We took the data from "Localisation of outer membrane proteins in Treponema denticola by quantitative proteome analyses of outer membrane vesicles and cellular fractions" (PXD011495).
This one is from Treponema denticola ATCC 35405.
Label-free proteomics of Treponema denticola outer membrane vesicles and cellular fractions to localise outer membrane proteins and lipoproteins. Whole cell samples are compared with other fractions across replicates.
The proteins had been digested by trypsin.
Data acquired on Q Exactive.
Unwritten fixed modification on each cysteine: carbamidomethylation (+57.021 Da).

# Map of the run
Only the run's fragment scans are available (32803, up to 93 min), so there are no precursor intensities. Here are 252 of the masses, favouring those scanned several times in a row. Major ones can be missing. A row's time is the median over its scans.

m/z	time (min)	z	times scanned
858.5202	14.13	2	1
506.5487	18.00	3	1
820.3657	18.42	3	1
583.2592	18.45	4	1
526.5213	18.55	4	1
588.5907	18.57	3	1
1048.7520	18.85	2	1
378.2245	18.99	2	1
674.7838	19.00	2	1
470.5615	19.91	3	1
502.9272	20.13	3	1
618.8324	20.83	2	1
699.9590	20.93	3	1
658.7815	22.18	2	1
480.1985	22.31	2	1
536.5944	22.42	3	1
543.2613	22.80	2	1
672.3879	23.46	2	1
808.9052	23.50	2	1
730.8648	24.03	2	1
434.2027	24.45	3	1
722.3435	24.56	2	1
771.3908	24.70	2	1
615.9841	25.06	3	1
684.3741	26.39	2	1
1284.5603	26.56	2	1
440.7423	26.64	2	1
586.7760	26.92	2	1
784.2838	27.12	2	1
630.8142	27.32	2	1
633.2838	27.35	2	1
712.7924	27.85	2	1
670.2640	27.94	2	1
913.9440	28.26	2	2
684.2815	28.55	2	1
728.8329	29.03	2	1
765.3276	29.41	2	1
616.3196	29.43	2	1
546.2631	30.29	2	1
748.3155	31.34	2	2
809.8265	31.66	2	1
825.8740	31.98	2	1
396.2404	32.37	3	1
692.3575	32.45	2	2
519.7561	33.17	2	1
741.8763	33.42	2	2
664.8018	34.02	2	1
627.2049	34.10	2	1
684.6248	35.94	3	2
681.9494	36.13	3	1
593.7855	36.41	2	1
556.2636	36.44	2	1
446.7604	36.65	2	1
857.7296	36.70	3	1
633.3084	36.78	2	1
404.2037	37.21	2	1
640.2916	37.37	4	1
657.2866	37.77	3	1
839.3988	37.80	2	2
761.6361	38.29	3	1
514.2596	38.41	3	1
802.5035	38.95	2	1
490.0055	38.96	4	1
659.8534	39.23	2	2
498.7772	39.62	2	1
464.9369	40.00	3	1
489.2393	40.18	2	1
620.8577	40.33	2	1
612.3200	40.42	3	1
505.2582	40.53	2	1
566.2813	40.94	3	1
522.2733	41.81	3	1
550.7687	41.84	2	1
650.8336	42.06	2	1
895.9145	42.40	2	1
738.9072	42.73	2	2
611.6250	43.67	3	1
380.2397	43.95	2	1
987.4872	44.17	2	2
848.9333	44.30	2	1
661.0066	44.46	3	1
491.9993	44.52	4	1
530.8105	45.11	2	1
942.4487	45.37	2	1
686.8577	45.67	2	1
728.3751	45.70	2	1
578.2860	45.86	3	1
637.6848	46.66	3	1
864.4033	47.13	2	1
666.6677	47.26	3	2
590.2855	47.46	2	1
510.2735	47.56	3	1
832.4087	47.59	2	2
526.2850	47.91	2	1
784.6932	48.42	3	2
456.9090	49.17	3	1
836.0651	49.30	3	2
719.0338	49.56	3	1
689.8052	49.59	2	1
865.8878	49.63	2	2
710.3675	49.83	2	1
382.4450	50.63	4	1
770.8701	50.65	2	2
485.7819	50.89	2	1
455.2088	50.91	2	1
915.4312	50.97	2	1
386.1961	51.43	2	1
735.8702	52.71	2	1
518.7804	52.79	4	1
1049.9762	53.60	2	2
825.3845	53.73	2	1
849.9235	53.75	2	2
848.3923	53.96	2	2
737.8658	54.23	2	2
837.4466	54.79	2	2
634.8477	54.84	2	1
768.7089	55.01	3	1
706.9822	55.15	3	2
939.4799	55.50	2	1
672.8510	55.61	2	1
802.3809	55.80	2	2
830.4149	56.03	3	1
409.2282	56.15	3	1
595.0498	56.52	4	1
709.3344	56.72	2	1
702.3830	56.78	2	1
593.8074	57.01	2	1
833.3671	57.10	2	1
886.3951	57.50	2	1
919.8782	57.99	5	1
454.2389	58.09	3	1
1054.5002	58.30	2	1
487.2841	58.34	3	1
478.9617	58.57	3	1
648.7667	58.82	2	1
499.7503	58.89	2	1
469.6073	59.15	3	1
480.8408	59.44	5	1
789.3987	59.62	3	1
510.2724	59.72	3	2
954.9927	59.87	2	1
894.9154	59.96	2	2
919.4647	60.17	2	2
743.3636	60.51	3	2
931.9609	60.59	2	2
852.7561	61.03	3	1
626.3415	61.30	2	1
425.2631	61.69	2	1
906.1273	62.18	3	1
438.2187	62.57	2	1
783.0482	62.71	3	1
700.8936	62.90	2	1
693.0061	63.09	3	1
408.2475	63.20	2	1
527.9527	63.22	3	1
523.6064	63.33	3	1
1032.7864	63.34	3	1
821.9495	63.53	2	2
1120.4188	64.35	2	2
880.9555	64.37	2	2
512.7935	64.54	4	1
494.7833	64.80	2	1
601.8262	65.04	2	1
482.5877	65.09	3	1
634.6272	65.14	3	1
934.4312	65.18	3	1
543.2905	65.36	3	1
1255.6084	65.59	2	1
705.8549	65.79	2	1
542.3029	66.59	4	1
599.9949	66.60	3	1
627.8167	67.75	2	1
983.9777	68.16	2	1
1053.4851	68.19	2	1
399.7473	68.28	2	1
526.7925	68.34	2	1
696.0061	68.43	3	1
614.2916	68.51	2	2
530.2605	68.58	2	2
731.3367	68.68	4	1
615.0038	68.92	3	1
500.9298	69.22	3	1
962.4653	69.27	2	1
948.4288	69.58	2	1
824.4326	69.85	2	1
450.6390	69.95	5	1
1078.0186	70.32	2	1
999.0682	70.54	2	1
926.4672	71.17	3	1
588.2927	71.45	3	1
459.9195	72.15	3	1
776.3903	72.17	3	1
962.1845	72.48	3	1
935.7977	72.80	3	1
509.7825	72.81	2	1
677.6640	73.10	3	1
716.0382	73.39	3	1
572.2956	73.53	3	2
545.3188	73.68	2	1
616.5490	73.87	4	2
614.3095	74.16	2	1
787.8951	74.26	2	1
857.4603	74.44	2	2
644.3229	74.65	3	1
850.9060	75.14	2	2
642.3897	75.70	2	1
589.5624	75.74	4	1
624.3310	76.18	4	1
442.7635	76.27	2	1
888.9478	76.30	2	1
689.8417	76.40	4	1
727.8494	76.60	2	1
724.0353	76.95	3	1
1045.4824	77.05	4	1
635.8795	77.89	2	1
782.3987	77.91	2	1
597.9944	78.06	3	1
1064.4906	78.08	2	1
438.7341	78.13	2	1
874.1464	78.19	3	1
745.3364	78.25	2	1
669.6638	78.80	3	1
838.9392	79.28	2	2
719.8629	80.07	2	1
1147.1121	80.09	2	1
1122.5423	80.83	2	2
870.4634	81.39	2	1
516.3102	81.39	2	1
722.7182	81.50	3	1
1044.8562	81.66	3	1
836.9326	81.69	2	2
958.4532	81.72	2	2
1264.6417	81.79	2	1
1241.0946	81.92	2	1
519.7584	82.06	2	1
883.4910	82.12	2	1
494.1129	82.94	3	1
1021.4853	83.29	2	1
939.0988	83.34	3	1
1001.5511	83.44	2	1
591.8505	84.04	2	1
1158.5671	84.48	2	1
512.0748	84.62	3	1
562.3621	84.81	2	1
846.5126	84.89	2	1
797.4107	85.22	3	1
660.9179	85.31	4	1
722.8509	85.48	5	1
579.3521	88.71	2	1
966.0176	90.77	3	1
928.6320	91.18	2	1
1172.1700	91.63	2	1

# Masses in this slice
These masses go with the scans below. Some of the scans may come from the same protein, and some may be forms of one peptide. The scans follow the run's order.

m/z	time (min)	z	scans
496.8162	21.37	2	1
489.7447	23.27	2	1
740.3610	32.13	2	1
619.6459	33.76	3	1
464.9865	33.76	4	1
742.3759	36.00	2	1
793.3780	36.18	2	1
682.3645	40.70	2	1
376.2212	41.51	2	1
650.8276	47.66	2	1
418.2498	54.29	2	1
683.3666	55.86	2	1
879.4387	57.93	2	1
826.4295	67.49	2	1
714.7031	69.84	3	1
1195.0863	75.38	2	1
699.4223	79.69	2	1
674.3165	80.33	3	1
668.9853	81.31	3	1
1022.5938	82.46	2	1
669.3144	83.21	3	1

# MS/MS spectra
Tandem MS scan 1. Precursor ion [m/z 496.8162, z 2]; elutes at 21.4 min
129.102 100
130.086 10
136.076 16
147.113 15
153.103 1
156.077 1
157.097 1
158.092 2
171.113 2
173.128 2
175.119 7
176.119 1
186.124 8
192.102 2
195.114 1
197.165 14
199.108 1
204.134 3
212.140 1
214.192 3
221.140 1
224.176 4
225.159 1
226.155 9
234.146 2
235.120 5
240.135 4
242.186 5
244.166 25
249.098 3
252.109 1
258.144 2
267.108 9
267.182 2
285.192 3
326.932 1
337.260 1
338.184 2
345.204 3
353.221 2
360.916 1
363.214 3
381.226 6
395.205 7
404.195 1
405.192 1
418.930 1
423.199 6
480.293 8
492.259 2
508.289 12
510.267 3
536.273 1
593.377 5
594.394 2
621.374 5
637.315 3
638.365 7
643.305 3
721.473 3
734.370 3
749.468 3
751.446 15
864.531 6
Assignments: 129.10 (y1-H2O) | 130.09 (y1-NH3) | 147.11 (y1) | 214.19 (a2) | 224.18 (b2-H2O) | 225.16 (b2-NH3) | 226.16 (y2-H2O) | 242.19 (b2) | 244.17 (y2) | 337.26 (b3-H2O) | 363.21 (y3-H2O) | 381.23 (y3) | 395.21 (internal-KEH) | 492.26 (y4-H2O) | 508.29 (internal-LKEH) | 510.27 (y4) | 594.39 (b5-H2O) | 638.37 (y5) | 721.47 (a6) | 749.47 (b6) | 751.45 (y6) | 864.53 (y7)
Assignment: KILKEHPK
Estimated confidence: 0.99

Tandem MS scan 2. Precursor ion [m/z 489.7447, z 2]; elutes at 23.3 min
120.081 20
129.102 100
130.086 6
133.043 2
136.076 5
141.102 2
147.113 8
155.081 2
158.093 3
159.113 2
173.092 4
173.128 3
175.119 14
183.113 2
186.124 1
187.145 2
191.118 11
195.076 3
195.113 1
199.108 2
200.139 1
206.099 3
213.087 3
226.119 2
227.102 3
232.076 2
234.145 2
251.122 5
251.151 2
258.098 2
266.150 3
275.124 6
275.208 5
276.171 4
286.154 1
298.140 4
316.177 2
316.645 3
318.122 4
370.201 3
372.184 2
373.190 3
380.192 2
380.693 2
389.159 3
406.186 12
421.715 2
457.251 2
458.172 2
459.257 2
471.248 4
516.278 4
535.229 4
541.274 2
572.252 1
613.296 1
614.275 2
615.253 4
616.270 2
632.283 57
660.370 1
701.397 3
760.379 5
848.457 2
Assignments: 120.08 (immonium F) | 133.04 (immonium C(cam)) | 158.09 (y1-NH3) | 175.12 (y1) | 191.12 (a2) | 298.14 (internal-PEA) | 316.65 (y5++) | 318.12 (y2-NH3) | 380.69 (y6++) | 389.16 (y3-NH3) | 406.19 (y3) | 458.17 (internal-PEAC) | 535.23 (y4) | 614.28 (y5-H2O) | 615.25 (y5-NH3) | 632.28 (y5) | 760.38 (y6)
Assignment: AFKPEACR
Estimated confidence: 0.99

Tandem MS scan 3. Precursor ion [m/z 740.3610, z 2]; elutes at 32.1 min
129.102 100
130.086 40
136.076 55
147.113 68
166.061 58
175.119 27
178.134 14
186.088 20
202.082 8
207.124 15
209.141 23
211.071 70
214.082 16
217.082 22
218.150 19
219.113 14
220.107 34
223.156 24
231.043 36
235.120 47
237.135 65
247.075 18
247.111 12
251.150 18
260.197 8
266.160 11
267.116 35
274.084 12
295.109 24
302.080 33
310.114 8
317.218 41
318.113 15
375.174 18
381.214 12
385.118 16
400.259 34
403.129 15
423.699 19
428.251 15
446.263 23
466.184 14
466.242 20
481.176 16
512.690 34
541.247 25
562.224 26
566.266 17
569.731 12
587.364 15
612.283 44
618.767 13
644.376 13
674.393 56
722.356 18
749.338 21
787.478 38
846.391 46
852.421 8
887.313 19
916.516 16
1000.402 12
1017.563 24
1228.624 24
Assignments: 175.12 (y1) | 247.08 (b2) | 587.36 (y5) | 674.39 (y6) | 787.48 (y7) | 916.52 (y8) | 1017.56 (y9)
Assignment: MDSETEISGNKIR
Estimated confidence: 0.90

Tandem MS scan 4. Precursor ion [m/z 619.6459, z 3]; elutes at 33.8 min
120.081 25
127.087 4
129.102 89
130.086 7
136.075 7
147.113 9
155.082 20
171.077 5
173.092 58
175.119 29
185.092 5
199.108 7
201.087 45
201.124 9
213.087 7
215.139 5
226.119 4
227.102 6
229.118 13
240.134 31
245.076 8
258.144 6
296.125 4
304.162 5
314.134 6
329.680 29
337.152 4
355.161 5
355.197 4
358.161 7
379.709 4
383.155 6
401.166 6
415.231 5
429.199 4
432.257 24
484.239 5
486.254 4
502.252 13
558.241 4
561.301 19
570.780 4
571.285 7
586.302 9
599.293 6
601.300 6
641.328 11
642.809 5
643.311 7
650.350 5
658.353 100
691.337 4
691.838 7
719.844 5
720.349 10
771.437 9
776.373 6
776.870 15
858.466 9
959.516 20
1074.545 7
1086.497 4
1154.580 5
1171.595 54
Assignments: 173.09 (a2) | 175.12 (y1) | 185.09 (internal-PD-CO) | 199.11 (internal-PE-CO) | 201.09 (b2) | 201.12 (internal-SL) | 213.09 (internal-PD) | 227.10 (internal-PE) | 229.12 (internal-LD) | 240.13 (internal-EK-H2O) | 245.08 (internal-DE) | 258.14 (internal-EK) | 296.13 (internal-PDT-H2O) | 304.16 (y2) | 314.13 (internal-PDT) | 329.68 (y5++) | 355.20 (internal-EKP) | 358.16 (internal-ELD) | 401.17 (internal-PDTS) | 415.23 (y3-NH3) | 429.20 (b4) | 432.26 (y3) | 484.24 (internal-PEKE) | 486.25 (internal-LDEK) | 558.24 (b5) | 561.30 (y4) | 586.30 (y10++) | 641.33 (y5-NH3) | 650.35 (y11++) | 658.35 (y5) | 771.44 (y6) | 858.47 (y7) | 959.52 (y8) | 1074.55 (y9) | 1086.50 (b10) | 1154.58 (y10-NH3) | 1171.60 (y10)
Assignment: AELDEKPDTSLPEKER
Estimated confidence: 0.99

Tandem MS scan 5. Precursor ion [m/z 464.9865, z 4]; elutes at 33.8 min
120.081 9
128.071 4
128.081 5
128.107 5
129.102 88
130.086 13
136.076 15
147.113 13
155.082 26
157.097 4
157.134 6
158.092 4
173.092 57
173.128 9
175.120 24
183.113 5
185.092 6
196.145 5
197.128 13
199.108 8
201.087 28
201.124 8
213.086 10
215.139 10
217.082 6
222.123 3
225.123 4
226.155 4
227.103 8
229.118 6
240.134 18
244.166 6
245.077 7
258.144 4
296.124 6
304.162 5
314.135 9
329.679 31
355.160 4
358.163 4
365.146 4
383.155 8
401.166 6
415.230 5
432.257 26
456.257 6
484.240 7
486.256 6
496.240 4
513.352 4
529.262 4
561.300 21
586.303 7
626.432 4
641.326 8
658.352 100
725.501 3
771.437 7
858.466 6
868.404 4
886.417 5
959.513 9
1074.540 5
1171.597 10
Same neutral mass as scan 4, at another charge and at about the same time. Recurring here: scan 4's y5, y5++, y6, y7, y8, y9, y10 and y10++.
Assignments: 158.09 (y1-NH3) | 173.09 (a2) | 173.13 (internal-SL-CO) | 175.12 (y1) | 183.11 (internal-SL-H2O) | 185.09 (internal-PD-CO) | 199.11 (internal-PE-CO) | 201.09 (b2) | 201.12 (internal-SL) | 213.09 (internal-PD) | 217.08 (internal-DT) | 226.16 (internal-KP) | 227.10 (internal-PE) | 229.12 (internal-LD) | 240.13 (internal-EK-H2O) | 245.08 (internal-DE) | 258.14 (internal-EK) | 296.12 (internal-PDT-H2O) | 304.16 (y2) | 314.14 (internal-PDT) | 329.68 (y5++) | 358.16 (internal-ELD) | 401.17 (internal-PDTS) | 415.23 (y3-NH3) | 432.26 (y3) | 484.24 (internal-PEKE) | 486.26 (internal-LDEK) | 529.26 (y9-NH3++) | 561.30 (y4) | 586.30 (y10++) | 641.33 (y5-NH3) | 658.35 (y5) | 771.44 (y6) | 858.47 (y7) | 959.51 (y8) | 1074.54 (y9) | 1171.60 (y10)
Assignment: AELDEKPDTSLPEKER
Estimated confidence: 0.99

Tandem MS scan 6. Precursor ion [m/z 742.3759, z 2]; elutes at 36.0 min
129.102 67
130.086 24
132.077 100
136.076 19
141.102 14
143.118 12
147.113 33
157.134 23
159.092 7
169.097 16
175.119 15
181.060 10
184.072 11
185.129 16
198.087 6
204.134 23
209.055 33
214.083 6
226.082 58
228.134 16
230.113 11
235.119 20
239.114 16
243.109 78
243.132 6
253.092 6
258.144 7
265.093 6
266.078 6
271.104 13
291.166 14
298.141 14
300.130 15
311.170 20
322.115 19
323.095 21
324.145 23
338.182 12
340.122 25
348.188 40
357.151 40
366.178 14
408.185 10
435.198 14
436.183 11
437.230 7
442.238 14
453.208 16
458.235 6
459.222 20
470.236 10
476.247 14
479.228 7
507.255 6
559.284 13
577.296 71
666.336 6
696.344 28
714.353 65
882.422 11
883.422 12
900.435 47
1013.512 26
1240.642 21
Assignments: 129.10 (y1-H2O) | 130.09 (y1-NH3) | 147.11 (y1) | 159.09 (immonium W) | 204.13 (y2) | 226.08 (b2-NH3) | 228.13 (internal-GGI) | 230.11 (internal-TQ) | 239.11 (internal-HT) | 243.11 (b2) | 291.17 (y3) | 300.13 (b3) | 324.15 (internal-WH) | 340.12 (b4-NH3) | 348.19 (y4) | 357.15 (b4) | 437.23 (internal-IWH) | 442.24 (a5) | 453.21 (b5-NH3) | 458.24 (y5-H2O) | 459.22 (y5-NH3) | 470.24 (b5) | 476.25 (y5) | 559.28 (y6-H2O) | 577.30 (y6) | 696.34 (y7-H2O) | 714.35 (y7) | 882.42 (y8-H2O) | 883.42 (y8-H2O isotope) | 900.44 (y8) | 1013.51 (y9) | 1240.64 (y12)
Assignment: NQGGIIWHTQGSGK via the M+1 peak
Estimated confidence: 0.99

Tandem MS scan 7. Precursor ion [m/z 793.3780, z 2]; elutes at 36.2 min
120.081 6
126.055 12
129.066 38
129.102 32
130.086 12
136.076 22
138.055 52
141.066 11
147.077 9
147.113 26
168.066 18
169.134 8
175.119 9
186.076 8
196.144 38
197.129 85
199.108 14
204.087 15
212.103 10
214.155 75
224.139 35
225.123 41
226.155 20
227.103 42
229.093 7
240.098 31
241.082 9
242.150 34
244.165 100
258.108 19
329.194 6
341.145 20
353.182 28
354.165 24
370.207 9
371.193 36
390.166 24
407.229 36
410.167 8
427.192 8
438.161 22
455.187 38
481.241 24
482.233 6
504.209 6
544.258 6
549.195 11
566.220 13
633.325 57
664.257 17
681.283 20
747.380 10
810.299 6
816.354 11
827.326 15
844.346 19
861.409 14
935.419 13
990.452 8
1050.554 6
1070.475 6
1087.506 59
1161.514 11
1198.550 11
Assignments: 129.10 (y1-H2O) | 130.09 (y1-NH3) | 136.08 (immonium Y) | 147.11 (y1) | 199.11 (internal-PE-CO) | 212.10 (internal-NP) | 214.16 (a2) | 224.14 (b2-H2O) | 225.12 (b2-NH3) | 226.16 (y2-H2O) | 227.10 (internal-PE) | 229.09 (internal-NN) | 240.10 (internal-EQ-H2O) | 242.15 (b2) | 244.17 (y2) | 258.11 (internal-EQ) | 341.15 (internal-PEN) | 353.18 (b3-H2O) | 354.17 (b3-NH3) | 371.19 (b3) | 390.17 (internal-PEY) | 407.23 (y3) | 455.19 (internal-PENN) | 481.24 (b4-H2O) | 504.21 (internal-NPEY) | 544.26 (y9++) | 633.33 (y5) | 681.28 (internal-PENNPE) | 861.41 (y7) | 935.42 (b8-H2O) | 990.45 (y8) | 1070.48 (y9-NH3) | 1087.51 (y9) | 1161.51 (b10-H2O)
Assignment: QLEQPENNPEYPK
Estimated confidence: 0.99

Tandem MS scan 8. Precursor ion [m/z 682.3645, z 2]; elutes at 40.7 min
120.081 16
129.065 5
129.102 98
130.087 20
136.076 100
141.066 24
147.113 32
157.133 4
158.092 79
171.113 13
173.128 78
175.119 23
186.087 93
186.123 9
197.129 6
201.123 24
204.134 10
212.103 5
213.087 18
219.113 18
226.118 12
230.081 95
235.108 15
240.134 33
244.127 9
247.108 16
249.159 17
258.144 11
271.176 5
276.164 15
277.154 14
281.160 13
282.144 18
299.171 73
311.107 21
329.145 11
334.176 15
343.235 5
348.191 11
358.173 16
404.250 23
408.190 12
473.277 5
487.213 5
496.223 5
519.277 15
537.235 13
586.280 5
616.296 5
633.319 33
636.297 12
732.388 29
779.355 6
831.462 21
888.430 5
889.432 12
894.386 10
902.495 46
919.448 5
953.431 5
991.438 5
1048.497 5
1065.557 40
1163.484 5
Assignments: 129.10 (y1-H2O) | 130.09 (y1-NH3) | 136.08 (immonium Y) | 147.11 (y1) | 158.09 (a2) | 171.11 (internal-AV) | 186.09 (b2) | 235.11 (internal-YA) | 244.13 (internal-DK) | 249.16 (internal-LY-CO) | 258.14 (y2-H2O) | 271.18 (a3) | 277.15 (internal-LY) | 281.16 (b3-H2O) | 282.14 (b3-NH3) | 299.17 (b3) | 329.15 (internal-VND) | 334.18 (internal-YAV) | 348.19 (internal-ALY) | 358.17 (internal-NDK) | 404.25 (y3) | 487.21 (internal-NDKE) | 519.28 (y4) | 616.30 (y5-NH3) | 633.32 (y5) | 732.39 (y6) | 831.46 (y7) | 902.50 (y8) | 1065.56 (y9)
Assignment: NALYAVVNDKEK
Estimated confidence: 0.99

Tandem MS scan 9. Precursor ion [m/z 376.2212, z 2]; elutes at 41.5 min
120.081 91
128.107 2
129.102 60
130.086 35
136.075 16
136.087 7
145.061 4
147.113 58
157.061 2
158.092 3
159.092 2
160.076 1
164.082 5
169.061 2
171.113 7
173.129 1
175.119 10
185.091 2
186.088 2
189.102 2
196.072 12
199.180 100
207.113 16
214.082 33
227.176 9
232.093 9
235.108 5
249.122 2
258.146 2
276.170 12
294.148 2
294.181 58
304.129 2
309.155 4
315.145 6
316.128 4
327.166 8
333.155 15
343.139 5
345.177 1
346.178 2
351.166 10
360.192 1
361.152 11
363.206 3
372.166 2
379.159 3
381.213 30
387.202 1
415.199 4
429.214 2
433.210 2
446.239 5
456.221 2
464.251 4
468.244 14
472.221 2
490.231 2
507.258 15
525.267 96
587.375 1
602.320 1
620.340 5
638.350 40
Assignments: 120.08 (immonium F) | 129.10 (y1-H2O) | 130.09 (y1-NH3) | 145.06 (internal-GS) | 147.11 (y1) | 171.11 (internal-LG) | 199.18 (a2) | 207.11 (internal-SF-CO) | 214.08 (internal-GSS-H2O) | 227.18 (b2) | 232.09 (internal-GSS) | 235.11 (internal-SF) | 258.15 (internal-LGS) | 276.17 (y2-H2O) | 294.18 (y2) | 345.18 (internal-LGSS) | 363.21 (y3-H2O) | 379.16 (internal-GSSF) | 381.21 (y3) | 468.24 (y4) | 507.26 (y5-H2O) | 525.27 (y5) | 620.34 (y6-H2O) | 638.35 (y6)
Assignment: LLGSSFK
Estimated confidence: 0.98

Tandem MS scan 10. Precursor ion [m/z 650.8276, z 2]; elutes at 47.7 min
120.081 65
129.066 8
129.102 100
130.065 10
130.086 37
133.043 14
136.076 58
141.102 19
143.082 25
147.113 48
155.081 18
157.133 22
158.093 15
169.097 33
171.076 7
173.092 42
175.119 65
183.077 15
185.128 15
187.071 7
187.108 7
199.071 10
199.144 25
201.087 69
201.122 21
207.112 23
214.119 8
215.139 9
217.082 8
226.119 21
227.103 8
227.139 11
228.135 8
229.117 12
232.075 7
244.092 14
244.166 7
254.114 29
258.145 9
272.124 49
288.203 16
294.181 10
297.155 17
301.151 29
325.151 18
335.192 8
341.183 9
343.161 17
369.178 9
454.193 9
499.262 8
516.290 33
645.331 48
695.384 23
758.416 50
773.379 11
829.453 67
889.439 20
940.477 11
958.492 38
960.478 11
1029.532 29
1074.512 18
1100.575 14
Assignments: 143.08 (internal-AA) | 157.13 (internal-AI-CO) | 158.09 (y1-NH3) | 173.09 (a2) | 175.12 (y1) | 183.08 (b2-H2O) | 185.13 (internal-AI) | 201.09 (b2) | 214.12 (internal-AAA) | 228.14 (internal-NI) | 244.09 (internal-EN) | 254.11 (b3-H2O) | 272.12 (b3) | 288.20 (y2) | 325.15 (b4-H2O) | 343.16 (b4) | 454.19 (b5-H2O) | 499.26 (y4-NH3) | 516.29 (y4) | 645.33 (y5) | 758.42 (y6) | 829.45 (y7) | 940.48 (y8-H2O) | 958.49 (y8) | 1029.53 (y9) | 1100.58 (y10)
Assignment: EAAAEAIENNIR
Estimated confidence: 0.99

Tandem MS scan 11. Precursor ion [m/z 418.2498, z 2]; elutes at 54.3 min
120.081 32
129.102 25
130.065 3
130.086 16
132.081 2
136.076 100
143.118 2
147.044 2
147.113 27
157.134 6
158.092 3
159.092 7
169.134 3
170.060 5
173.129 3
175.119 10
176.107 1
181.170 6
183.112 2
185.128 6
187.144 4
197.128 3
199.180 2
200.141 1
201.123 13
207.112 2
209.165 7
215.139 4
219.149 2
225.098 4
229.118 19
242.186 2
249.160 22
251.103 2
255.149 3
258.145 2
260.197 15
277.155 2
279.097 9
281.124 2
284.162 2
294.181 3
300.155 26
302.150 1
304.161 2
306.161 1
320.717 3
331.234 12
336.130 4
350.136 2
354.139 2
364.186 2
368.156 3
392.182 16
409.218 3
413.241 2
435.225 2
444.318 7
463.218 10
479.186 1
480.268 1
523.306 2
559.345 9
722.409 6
Assignments: 129.10 (y1-H2O) | 130.09 (y1-NH3) | 136.08 (immonium Y) | 147.11 (y1) | 157.13 (internal-IA-CO) | 185.13 (internal-IA) | 201.12 (internal-DI-CO) | 229.12 (internal-DI) | 242.19 (y2-H2O) | 249.16 (a2) | 251.10 (internal-YD-CO) | 260.20 (y2) | 277.16 (b2) | 279.10 (internal-YD) | 300.16 (internal-DIA) | 331.23 (y3) | 364.19 (a3) | 392.18 (b3) | 413.24 (internal-DIAI) | 444.32 (y4) | 463.22 (internal-YDIA) | 559.35 (y5) | 722.41 (y6)
Assignment: LYDIAIK
Estimated confidence: 0.99

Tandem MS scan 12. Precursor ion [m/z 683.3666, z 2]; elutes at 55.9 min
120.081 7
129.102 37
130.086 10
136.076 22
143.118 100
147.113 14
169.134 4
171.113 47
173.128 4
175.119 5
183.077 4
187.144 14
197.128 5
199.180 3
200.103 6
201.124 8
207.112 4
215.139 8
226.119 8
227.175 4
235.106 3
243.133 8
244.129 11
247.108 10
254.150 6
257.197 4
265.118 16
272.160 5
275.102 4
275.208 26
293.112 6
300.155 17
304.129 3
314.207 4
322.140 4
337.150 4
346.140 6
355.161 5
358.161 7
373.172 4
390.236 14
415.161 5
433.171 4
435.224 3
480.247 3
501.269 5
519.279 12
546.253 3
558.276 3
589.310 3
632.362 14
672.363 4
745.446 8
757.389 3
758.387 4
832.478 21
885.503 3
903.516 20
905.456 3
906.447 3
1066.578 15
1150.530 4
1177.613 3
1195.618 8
Assignments: 129.10 (y1-H2O) | 130.09 (y1-NH3) | 136.08 (immonium Y) | 143.12 (a2) | 147.11 (y1) | 171.11 (b2) | 173.13 (internal-SL-CO) | 199.18 (internal-LL-CO) | 201.12 (internal-SL) | 207.11 (internal-YA-CO) | 215.14 (internal-IE-CO) | 227.18 (internal-LL) | 235.11 (internal-YA) | 243.13 (internal-IE) | 244.13 (internal-DK) | 257.20 (y2-H2O) | 265.12 (internal-EY-CO) | 272.16 (a3) | 275.10 (internal-EY-H2O) | 275.21 (y2) | 293.11 (internal-EY) | 300.16 (b3) | 304.13 (internal-YAS-H2O) | 314.21 (internal-SLL) | 322.14 (internal-YAS) | 355.16 (internal-EDK-H2O) | 358.16 (internal-LED) | 373.17 (internal-EDK) | 390.24 (y3) | 435.22 (internal-YASL) | 501.27 (y4-H2O) | 519.28 (y4) | 589.31 (y10-H2O++) | 632.36 (y5) | 745.45 (y6) | 832.48 (y7) | 885.50 (y8-H2O) | 903.52 (y8) | 1066.58 (y9) | 1177.61 (y10-H2O) | 1195.62 (y10)
Assignment: GIEYASLLEDKK
Estimated confidence: 0.99

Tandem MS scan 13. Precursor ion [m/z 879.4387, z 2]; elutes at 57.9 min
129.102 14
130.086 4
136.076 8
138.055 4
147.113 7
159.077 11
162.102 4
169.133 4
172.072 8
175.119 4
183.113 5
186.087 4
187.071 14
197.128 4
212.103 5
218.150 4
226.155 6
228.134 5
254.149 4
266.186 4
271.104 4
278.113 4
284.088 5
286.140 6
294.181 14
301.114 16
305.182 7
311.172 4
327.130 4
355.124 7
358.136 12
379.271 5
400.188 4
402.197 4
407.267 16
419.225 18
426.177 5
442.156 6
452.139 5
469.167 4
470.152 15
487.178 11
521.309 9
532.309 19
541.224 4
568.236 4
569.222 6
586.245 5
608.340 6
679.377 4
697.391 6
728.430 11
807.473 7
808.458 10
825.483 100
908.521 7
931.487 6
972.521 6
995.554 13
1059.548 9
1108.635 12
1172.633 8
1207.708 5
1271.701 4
Assignments: 129.10 (y1-H2O) | 130.09 (y1-NH3) | 147.11 (y1) | 159.08 (a2) | 169.13 (internal-PV-CO) | 172.07 (internal-NG) | 186.09 (internal-AN) | 187.07 (b2) | 197.13 (internal-PV) | 218.15 (y2) | 228.13 (internal-IN) | 284.09 (b3-NH3) | 286.14 (internal-GEV) | 294.18 (internal-PPV) | 301.11 (b3) | 305.18 (y3) | 358.14 (b4) | 402.20 (y4-NH3) | 407.27 (internal-PPVI) | 419.23 (y4) | 469.17 (b5-H2O) | 470.15 (b5-NH3) | 487.18 (b5) | 521.31 (internal-PPVIN) | 532.31 (y5) | 568.24 (b6-H2O) | 569.22 (b6-NH3) | 586.25 (b6) | 608.34 (internal-PPVINS) | 728.43 (y7) | 807.47 (y8-H2O) | 808.46 (y8-NH3) | 825.48 (y8) | 908.52 (y9-CH4SO) | 972.52 (y9) | 995.55 (y10-CH4SO) | 1059.55 (y10) | 1108.64 (y11-CH4SO) | 1172.63 (y11) | 1207.71 (y12-CH4SO) | 1271.70 (y12)
Assignment: DANGEVLSM(+15.99)PPVINSAK
Estimated confidence: 0.99

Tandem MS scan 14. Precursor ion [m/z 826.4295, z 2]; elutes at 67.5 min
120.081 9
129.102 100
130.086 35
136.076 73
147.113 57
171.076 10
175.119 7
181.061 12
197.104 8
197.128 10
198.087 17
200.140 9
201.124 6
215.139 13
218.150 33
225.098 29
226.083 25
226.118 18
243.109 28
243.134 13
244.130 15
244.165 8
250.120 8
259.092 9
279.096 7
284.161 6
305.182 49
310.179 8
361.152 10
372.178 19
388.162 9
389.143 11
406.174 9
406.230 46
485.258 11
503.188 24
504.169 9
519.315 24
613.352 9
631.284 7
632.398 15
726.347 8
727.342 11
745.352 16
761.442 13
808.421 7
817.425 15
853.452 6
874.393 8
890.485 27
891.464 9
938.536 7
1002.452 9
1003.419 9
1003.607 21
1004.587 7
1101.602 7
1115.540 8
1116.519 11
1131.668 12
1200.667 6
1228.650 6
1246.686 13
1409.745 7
Assignments: 129.10 (y1-H2O) | 130.09 (y1-NH3) | 136.08 (immonium Y) | 147.11 (y1) | 197.13 (internal-LT-H2O) | 200.14 (y2-H2O) | 201.12 (y2-NH3) | 215.14 (internal-LT) | 218.15 (y2) | 225.10 (b2-H2O) | 226.08 (b2-NH3) | 243.11 (b2) | 243.13 (internal-LE) | 244.13 (internal-DK) | 259.09 (internal-EE) | 279.10 (internal-YD) | 305.18 (y3) | 372.18 (internal-LEE) | 388.16 (b3-H2O) | 389.14 (b3-NH3) | 406.17 (b3) | 406.23 (y4) | 485.26 (internal-LEEI) | 503.19 (b4-H2O) | 504.17 (b4-NH3) | 519.32 (y5) | 631.28 (b5-H2O) | 632.40 (y6) | 745.35 (b6-NH3) | 761.44 (y7) | 817.43 (precursor-H2O++) | 874.39 (b7-NH3) | 890.49 (y8) | 1002.45 (b8-H2O) | 1115.54 (b9-H2O) | 1116.52 (b9-NH3) | 1131.67 (y10) | 1246.69 (y11) | 1409.75 (y12)
Assignment: QNYDKLEEILTSAK
Estimated confidence: 0.99

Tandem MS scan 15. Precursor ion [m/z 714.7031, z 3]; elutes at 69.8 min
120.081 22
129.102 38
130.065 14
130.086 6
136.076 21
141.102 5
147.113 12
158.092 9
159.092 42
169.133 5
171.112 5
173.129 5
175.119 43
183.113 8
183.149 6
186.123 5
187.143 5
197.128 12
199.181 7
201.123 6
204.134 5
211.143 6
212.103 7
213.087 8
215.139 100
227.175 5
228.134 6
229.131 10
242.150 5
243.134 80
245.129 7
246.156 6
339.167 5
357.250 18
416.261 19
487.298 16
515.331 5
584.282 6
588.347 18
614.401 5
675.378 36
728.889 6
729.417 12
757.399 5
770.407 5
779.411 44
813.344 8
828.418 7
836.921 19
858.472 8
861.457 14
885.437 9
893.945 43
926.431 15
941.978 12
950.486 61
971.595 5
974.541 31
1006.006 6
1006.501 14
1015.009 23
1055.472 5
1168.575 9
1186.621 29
Assignments: 158.09 (y1-NH3) | 159.09 (immonium W) | 171.11 (internal-GL) | 175.12 (y1) | 213.09 (internal-PD) | 215.14 (a2) | 228.13 (internal-LN) | 229.13 (y2-NH3) | 242.15 (internal-AGL) | 243.13 (b2) | 246.16 (y2) | 416.26 (y4) | 487.30 (y5) | 588.35 (y6) | 675.38 (y7) | 728.89 (y13++) | 770.41 (y14-H2O++) | 779.41 (y14++) | 836.92 (y15++) | 861.46 (y8) | 885.44 (y16-NH3++) | 893.95 (y16++) | 941.98 (y17-NH3++) | 950.49 (y17++) | 974.54 (y9) | 1006.01 (y18-H2O++) | 1006.50 (y18-NH3++) | 1015.01 (y18++) | 1186.62 (y11)
Assignment: IELNDTNRPDLWSTAGLAR
Estimated confidence: 0.99

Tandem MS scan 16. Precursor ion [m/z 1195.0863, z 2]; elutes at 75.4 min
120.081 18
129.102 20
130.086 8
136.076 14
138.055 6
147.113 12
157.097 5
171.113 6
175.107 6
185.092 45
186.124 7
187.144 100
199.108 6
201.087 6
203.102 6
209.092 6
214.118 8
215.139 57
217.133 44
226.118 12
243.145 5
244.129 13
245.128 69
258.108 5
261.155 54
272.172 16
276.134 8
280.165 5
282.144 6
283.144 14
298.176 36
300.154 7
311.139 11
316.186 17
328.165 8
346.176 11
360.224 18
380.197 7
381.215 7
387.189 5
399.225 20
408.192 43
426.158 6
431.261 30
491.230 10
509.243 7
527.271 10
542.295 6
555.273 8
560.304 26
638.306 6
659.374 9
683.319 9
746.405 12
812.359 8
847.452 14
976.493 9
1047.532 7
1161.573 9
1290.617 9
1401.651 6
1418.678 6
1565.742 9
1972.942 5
Assignments: 120.08 (immonium F) | 129.10 (y1-H2O) | 130.09 (y1-NH3) | 136.08 (immonium Y) | 147.11 (y1) | 171.11 (internal-AV) | 175.11 (internal-TT-CO) | 185.09 (internal-TT-H2O) | 186.12 (internal-VN-CO) | 187.14 (a2) | 199.11 (internal-TP) | 201.09 (internal-AE) | 203.10 (internal-TT) | 214.12 (internal-VN) | 215.14 (b2) | 217.13 (internal-PF-CO) | 243.15 (y2-H2O) | 244.13 (y2-NH3) | 245.13 (internal-PF) | 258.11 (internal-QE) | 261.16 (y2) | 276.13 (internal-FQ) | 282.14 (internal-TTP-H2O) | 283.14 (internal-FY-CO) | 298.18 (b3-H2O) | 300.15 (internal-TTP) | 311.14 (internal-FY) | 316.19 (b3) | 328.17 (internal-TPF-H2O) | 346.18 (internal-TPF) | 360.22 (y3) | 387.19 (internal-SVEA) | 399.23 (b4-H2O) | 408.19 (internal-PFY) | 431.26 (y4) | 509.24 (internal-TPFY) | 542.30 (y5-H2O) | 560.30 (y5) | 659.37 (y6) | 683.32 (internal-PFYFQ) | 746.41 (y7) | 812.36 (internal-PFYFQE) | 847.45 (y8) | 976.49 (y9) | 1047.53 (y10) | 1161.57 (y11) | 1290.62 (y12) | 1401.65 (y13-NH3) | 1418.68 (y13) | 1565.74 (y14) | 1972.94 (y17)
Assignment: TITTPFYFQENAETSVEAVNK
Estimated confidence: 0.99

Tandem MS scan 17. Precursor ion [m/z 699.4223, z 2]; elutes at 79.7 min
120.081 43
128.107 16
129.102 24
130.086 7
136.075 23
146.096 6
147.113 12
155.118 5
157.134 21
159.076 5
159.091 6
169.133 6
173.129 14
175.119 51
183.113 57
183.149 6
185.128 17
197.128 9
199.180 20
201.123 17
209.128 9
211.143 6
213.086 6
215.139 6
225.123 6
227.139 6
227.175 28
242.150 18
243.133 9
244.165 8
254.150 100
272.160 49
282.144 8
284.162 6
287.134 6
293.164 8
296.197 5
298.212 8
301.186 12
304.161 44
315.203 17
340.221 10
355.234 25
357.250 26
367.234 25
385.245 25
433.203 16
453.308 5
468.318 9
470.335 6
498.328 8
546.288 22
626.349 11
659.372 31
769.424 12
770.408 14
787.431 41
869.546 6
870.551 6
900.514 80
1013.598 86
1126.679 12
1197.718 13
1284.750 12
Assignments: 157.13 (internal-AI-CO) | 159.08 (internal-SA) | 173.13 (a2) | 175.12 (y1) | 183.11 (b2-H2O) | 185.13 (internal-AI) | 199.18 (internal-IL-CO) | 201.12 (b2) | 215.14 (internal-IE-CO) | 225.12 (internal-IE-H2O) | 227.18 (internal-IL) | 242.15 (internal-LQ) | 243.13 (internal-IE) | 244.17 (a3) | 254.15 (b3-H2O) | 272.16 (b3) | 287.13 (y2-NH3) | 298.21 (internal-AIL) | 304.16 (y2) | 355.23 (internal-LLQ) | 357.25 (a4) | 367.23 (b4-H2O) | 385.25 (b4) | 433.20 (y3) | 468.32 (internal-ILLQ) | 470.34 (a5) | 498.33 (b5) | 546.29 (y4) | 659.37 (y5) | 769.42 (y6-H2O) | 770.41 (y6-NH3) | 787.43 (y6) | 900.51 (y7) | 1013.60 (y8) | 1126.68 (y9) | 1197.72 (y10) | 1284.75 (y11)
Assignment: LSAILLQLIEER
Estimated confidence: 0.99

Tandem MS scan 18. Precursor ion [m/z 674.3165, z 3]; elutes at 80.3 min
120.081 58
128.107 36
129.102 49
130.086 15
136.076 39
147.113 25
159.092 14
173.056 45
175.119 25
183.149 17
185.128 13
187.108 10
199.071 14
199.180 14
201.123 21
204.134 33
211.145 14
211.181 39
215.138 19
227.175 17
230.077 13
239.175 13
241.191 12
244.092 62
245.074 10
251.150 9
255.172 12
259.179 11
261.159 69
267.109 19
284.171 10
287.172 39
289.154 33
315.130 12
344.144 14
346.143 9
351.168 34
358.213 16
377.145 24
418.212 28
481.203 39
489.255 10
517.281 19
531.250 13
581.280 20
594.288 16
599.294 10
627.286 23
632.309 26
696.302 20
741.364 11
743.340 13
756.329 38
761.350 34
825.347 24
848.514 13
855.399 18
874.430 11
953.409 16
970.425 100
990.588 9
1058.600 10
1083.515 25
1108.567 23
Assignments: 120.08 (immonium F) | 129.10 (y1-H2O) | 130.09 (y1-NH3) | 147.11 (y1) | 187.11 (y2-NH3) | 204.13 (y2) | 230.08 (b2) | 287.17 (y3-CH4SO) | 344.14 (internal-EVD) | 346.14 (internal-DVM) | 351.17 (y3) | 377.15 (b3) | 418.21 (y4-CH4SO) | 481.20 (internal-HEVD) | 517.28 (y5-CH4SO) | 581.28 (y5) | 599.29 (a5) | 627.29 (b5) | 632.31 (y6-CH4SO) | 696.30 (y6) | 756.33 (b6) | 761.35 (y7-CH4SO) | 825.35 (y7) | 855.40 (b7) | 874.43 (y8-CH4SO) | 970.43 (b8) | 1083.52 (b9)
Assignment: NDFLHEVDIIEDVMM(+15.99)GK
Estimated confidence: 0.90
Competing matches: NDFLHEVDIIEDVM(+15.99)MGK 0.05

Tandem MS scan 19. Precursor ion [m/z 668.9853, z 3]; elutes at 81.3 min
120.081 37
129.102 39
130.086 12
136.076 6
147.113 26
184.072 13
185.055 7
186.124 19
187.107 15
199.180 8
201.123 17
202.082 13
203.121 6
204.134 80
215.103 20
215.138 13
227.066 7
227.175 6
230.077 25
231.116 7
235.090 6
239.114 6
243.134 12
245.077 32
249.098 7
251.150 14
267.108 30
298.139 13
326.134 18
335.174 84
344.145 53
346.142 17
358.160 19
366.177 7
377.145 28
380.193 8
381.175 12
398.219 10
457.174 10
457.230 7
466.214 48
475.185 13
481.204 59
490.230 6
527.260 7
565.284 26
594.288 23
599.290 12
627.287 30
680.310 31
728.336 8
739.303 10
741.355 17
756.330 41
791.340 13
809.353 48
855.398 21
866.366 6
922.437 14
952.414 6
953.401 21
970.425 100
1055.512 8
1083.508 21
Against scan 18, the neutral mass is about 15.99 Da lighter. Recurring here: scan 18's b3, b5, b6, b7, b8, b9, y1 and y2. Moved by the same mass: that scan's y3 to 335.17, y5 to 565.28, y6 to 680.31, y7 to 809.35.
Assignments: 120.08 (immonium F) | 129.10 (y1-H2O) | 130.09 (y1-NH3) | 147.11 (y1) | 186.12 (y2-H2O) | 187.11 (y2-NH3) | 199.18 (internal-II-CO) | 202.08 (a2) | 203.12 (internal-VM-CO) | 204.13 (y2) | 215.10 (internal-VD) | 215.14 (internal-IE-CO) | 227.07 (internal-ED-H2O) | 227.18 (internal-II) | 230.08 (b2) | 231.12 (internal-VM) | 239.11 (internal-HE-CO) | 243.13 (internal-IE) | 245.08 (internal-ED) | 249.10 (internal-HE-H2O) | 251.15 (internal-LH) | 267.11 (internal-HE) | 326.13 (internal-EVD-H2O) | 335.17 (y3) | 344.15 (internal-EVD) | 346.14 (internal-DVM) | 358.16 (internal-IED) | 366.18 (internal-HEV) | 377.15 (b3) | 380.19 (internal-LHE) | 398.22 (internal-FLH) | 457.23 (internal-EVDI) | 466.21 (y4) | 475.19 (internal-EDVM) | 481.20 (internal-HEVD) | 490.23 (b4) | 527.26 (internal-FLHE) | 565.28 (y5) | 599.29 (a5) | 627.29 (b5) | 680.31 (y6) | 728.34 (a6) | 739.30 (b6-NH3) | 756.33 (b6) | 791.34 (y7-H2O) | 809.35 (y7) | 855.40 (b7) | 922.44 (y8) | 952.41 (b8-H2O) | 953.40 (b8-NH3) | 970.43 (b8) | 1055.51 (a9) | 1083.51 (b9)
Assignment: NDFLHEVDIIEDVMMGK
Estimated confidence: 0.99

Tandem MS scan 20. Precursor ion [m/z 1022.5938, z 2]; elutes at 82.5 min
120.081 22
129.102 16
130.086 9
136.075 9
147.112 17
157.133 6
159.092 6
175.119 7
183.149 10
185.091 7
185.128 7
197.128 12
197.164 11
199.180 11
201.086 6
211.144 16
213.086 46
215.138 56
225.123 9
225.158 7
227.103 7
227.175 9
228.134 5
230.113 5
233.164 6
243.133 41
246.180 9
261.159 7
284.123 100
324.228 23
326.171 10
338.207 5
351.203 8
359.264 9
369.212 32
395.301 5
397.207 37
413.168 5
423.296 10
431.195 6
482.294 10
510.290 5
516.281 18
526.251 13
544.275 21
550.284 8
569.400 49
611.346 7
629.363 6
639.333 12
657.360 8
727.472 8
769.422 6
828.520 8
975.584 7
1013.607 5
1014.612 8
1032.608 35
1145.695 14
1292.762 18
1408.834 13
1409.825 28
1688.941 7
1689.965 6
Assignments: 120.08 (immonium F) | 129.10 (y1-H2O) | 130.09 (y1-NH3) | 147.11 (y1) | 215.14 (a2) | 225.12 (b2-H2O) | 243.13 (b2) | 246.18 (y2) | 284.12 (internal-PDA) | 324.23 (internal-ILP) | 326.17 (internal-LPD) | 338.21 (b3-H2O) | 359.26 (y3) | 369.21 (internal-GTPL) | 397.21 (internal-LPDA) | 423.30 (internal-PLLV) | 544.28 (internal-PDAIF) | 550.28 (b5-H2O) | 569.40 (y5) | 639.33 (b6) | 657.36 (internal-PDAIFI) | 727.47 (y7) | 828.52 (y8) | 975.58 (y9) | 1032.61 (y10) | 1145.70 (y11) | 1292.76 (y12)
Assignment: EILPDAIFIGFTGTPLLVK
Estimated confidence: 0.99

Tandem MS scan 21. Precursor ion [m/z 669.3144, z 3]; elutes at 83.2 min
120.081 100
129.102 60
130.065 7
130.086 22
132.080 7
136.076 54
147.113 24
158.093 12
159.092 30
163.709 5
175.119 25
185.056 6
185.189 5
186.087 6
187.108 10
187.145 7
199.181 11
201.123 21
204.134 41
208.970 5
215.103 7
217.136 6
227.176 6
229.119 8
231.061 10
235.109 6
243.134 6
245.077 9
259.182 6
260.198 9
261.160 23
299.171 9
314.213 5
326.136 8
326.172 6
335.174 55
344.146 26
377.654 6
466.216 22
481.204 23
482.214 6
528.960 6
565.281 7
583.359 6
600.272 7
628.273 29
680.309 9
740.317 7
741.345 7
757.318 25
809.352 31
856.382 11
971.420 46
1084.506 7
Relative to scan 19, the neutral mass is about 0.99 Da heavier. The peaks in common include that scan's y1, y2, y3, y4, y5, y6 and y7. Moved by the same mass: scan 19's b2 to 231.06, b5 to 628.27, b6 to 757.32, b7 to 856.38, b8 to 971.42.
Assignments: 120.08 (immonium F) | 129.10 (y1-H2O) | 130.09 (y1-NH3) | 147.11 (y1) | 187.11 (y2-NH3) | 199.18 (internal-II-CO) | 201.12 (internal-EV-CO) | 204.13 (y2) | 215.10 (internal-VD) | 227.18 (internal-II) | 229.12 (internal-EV) | 231.06 (b2) | 243.13 (internal-IE) | 245.08 (internal-ED) | 261.16 (internal-FL) | 326.14 (internal-EVD-H2O) | 335.17 (y3) | 344.15 (internal-EVD) | 466.22 (y4) | 481.20 (internal-HEVD) | 565.28 (y5) | 628.27 (b5) | 680.31 (y6) | 757.32 (b6) | 809.35 (y7) | 856.38 (b7) | 971.42 (b8) | 1084.51 (b9)
Assignment: N(+0.98)DFLHEVDIIEDVMMGK
Estimated confidence: 0.98

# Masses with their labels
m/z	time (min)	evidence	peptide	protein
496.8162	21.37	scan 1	KILKEHPK	pheT
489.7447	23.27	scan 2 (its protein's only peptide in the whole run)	AFKPEACR	rlmE (rests on one peptide)
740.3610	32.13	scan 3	MDSETEISGNKIR	pheT
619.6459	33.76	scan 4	AELDEKPDTSLPEKER	pheT
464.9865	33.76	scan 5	AELDEKPDTSLPEKER	pheT
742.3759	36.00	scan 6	NQGGIIWHTQGSGK via the M+1 peak	hsdR-1
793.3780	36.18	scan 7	QLEQPENNPEYPK	hsdR-1
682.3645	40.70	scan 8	NALYAVVNDKEK	hsdR-1
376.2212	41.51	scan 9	LLGSSFK	pheT
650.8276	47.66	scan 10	EAAAEAIENNIR	hsdR-1
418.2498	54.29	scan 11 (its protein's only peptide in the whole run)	LYDIAIK	Uncharacterized protein (Q73NN2) (rests on one peptide)
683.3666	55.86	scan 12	GIEYASLLEDKK	pheT
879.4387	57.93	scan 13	DANGEVLSM(+15.99)PPVINSAK	pheT
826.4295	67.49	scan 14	QNYDKLEEILTSAK	pheT
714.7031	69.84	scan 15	IELNDTNRPDLWSTAGLAR	pheT
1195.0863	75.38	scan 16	TITTPFYFQENAETSVEAVNK	pheT
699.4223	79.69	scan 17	LSAILLQLIEER	hsdR-1
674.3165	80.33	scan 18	NDFLHEVDIIEDVMM(+15.99)GK (site uncertain)	pheT
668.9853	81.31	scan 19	NDFLHEVDIIEDVMMGK	pheT
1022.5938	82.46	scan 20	EILPDAIFIGFTGTPLLVK	hsdR-1
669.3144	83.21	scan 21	N(+0.98)DFLHEVDIIEDVMMGK	pheT

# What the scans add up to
- Scans 1, 3, 4, 5, 9, 12, 13, 14, 15, 16, 18, 19 and 21: 10 peptides of Phenylalanine--tRNA ligase beta subunit (pheT, Q73LD8). These scans cover residues 27-56, 60-78, 199-218, 225-241, 298-325, 336-348 and 356-372 of its 584 residues.
- Scans 6, 7, 8, 10, 17 and 20: 6 peptides of Type I restriction enzyme endonuclease subunit (hsdR-1, Q73QS7). These scans cover residues 290-303, 438-456, 894-905, 922-933, 953-965 and 1014-1025 of its 1039 residues.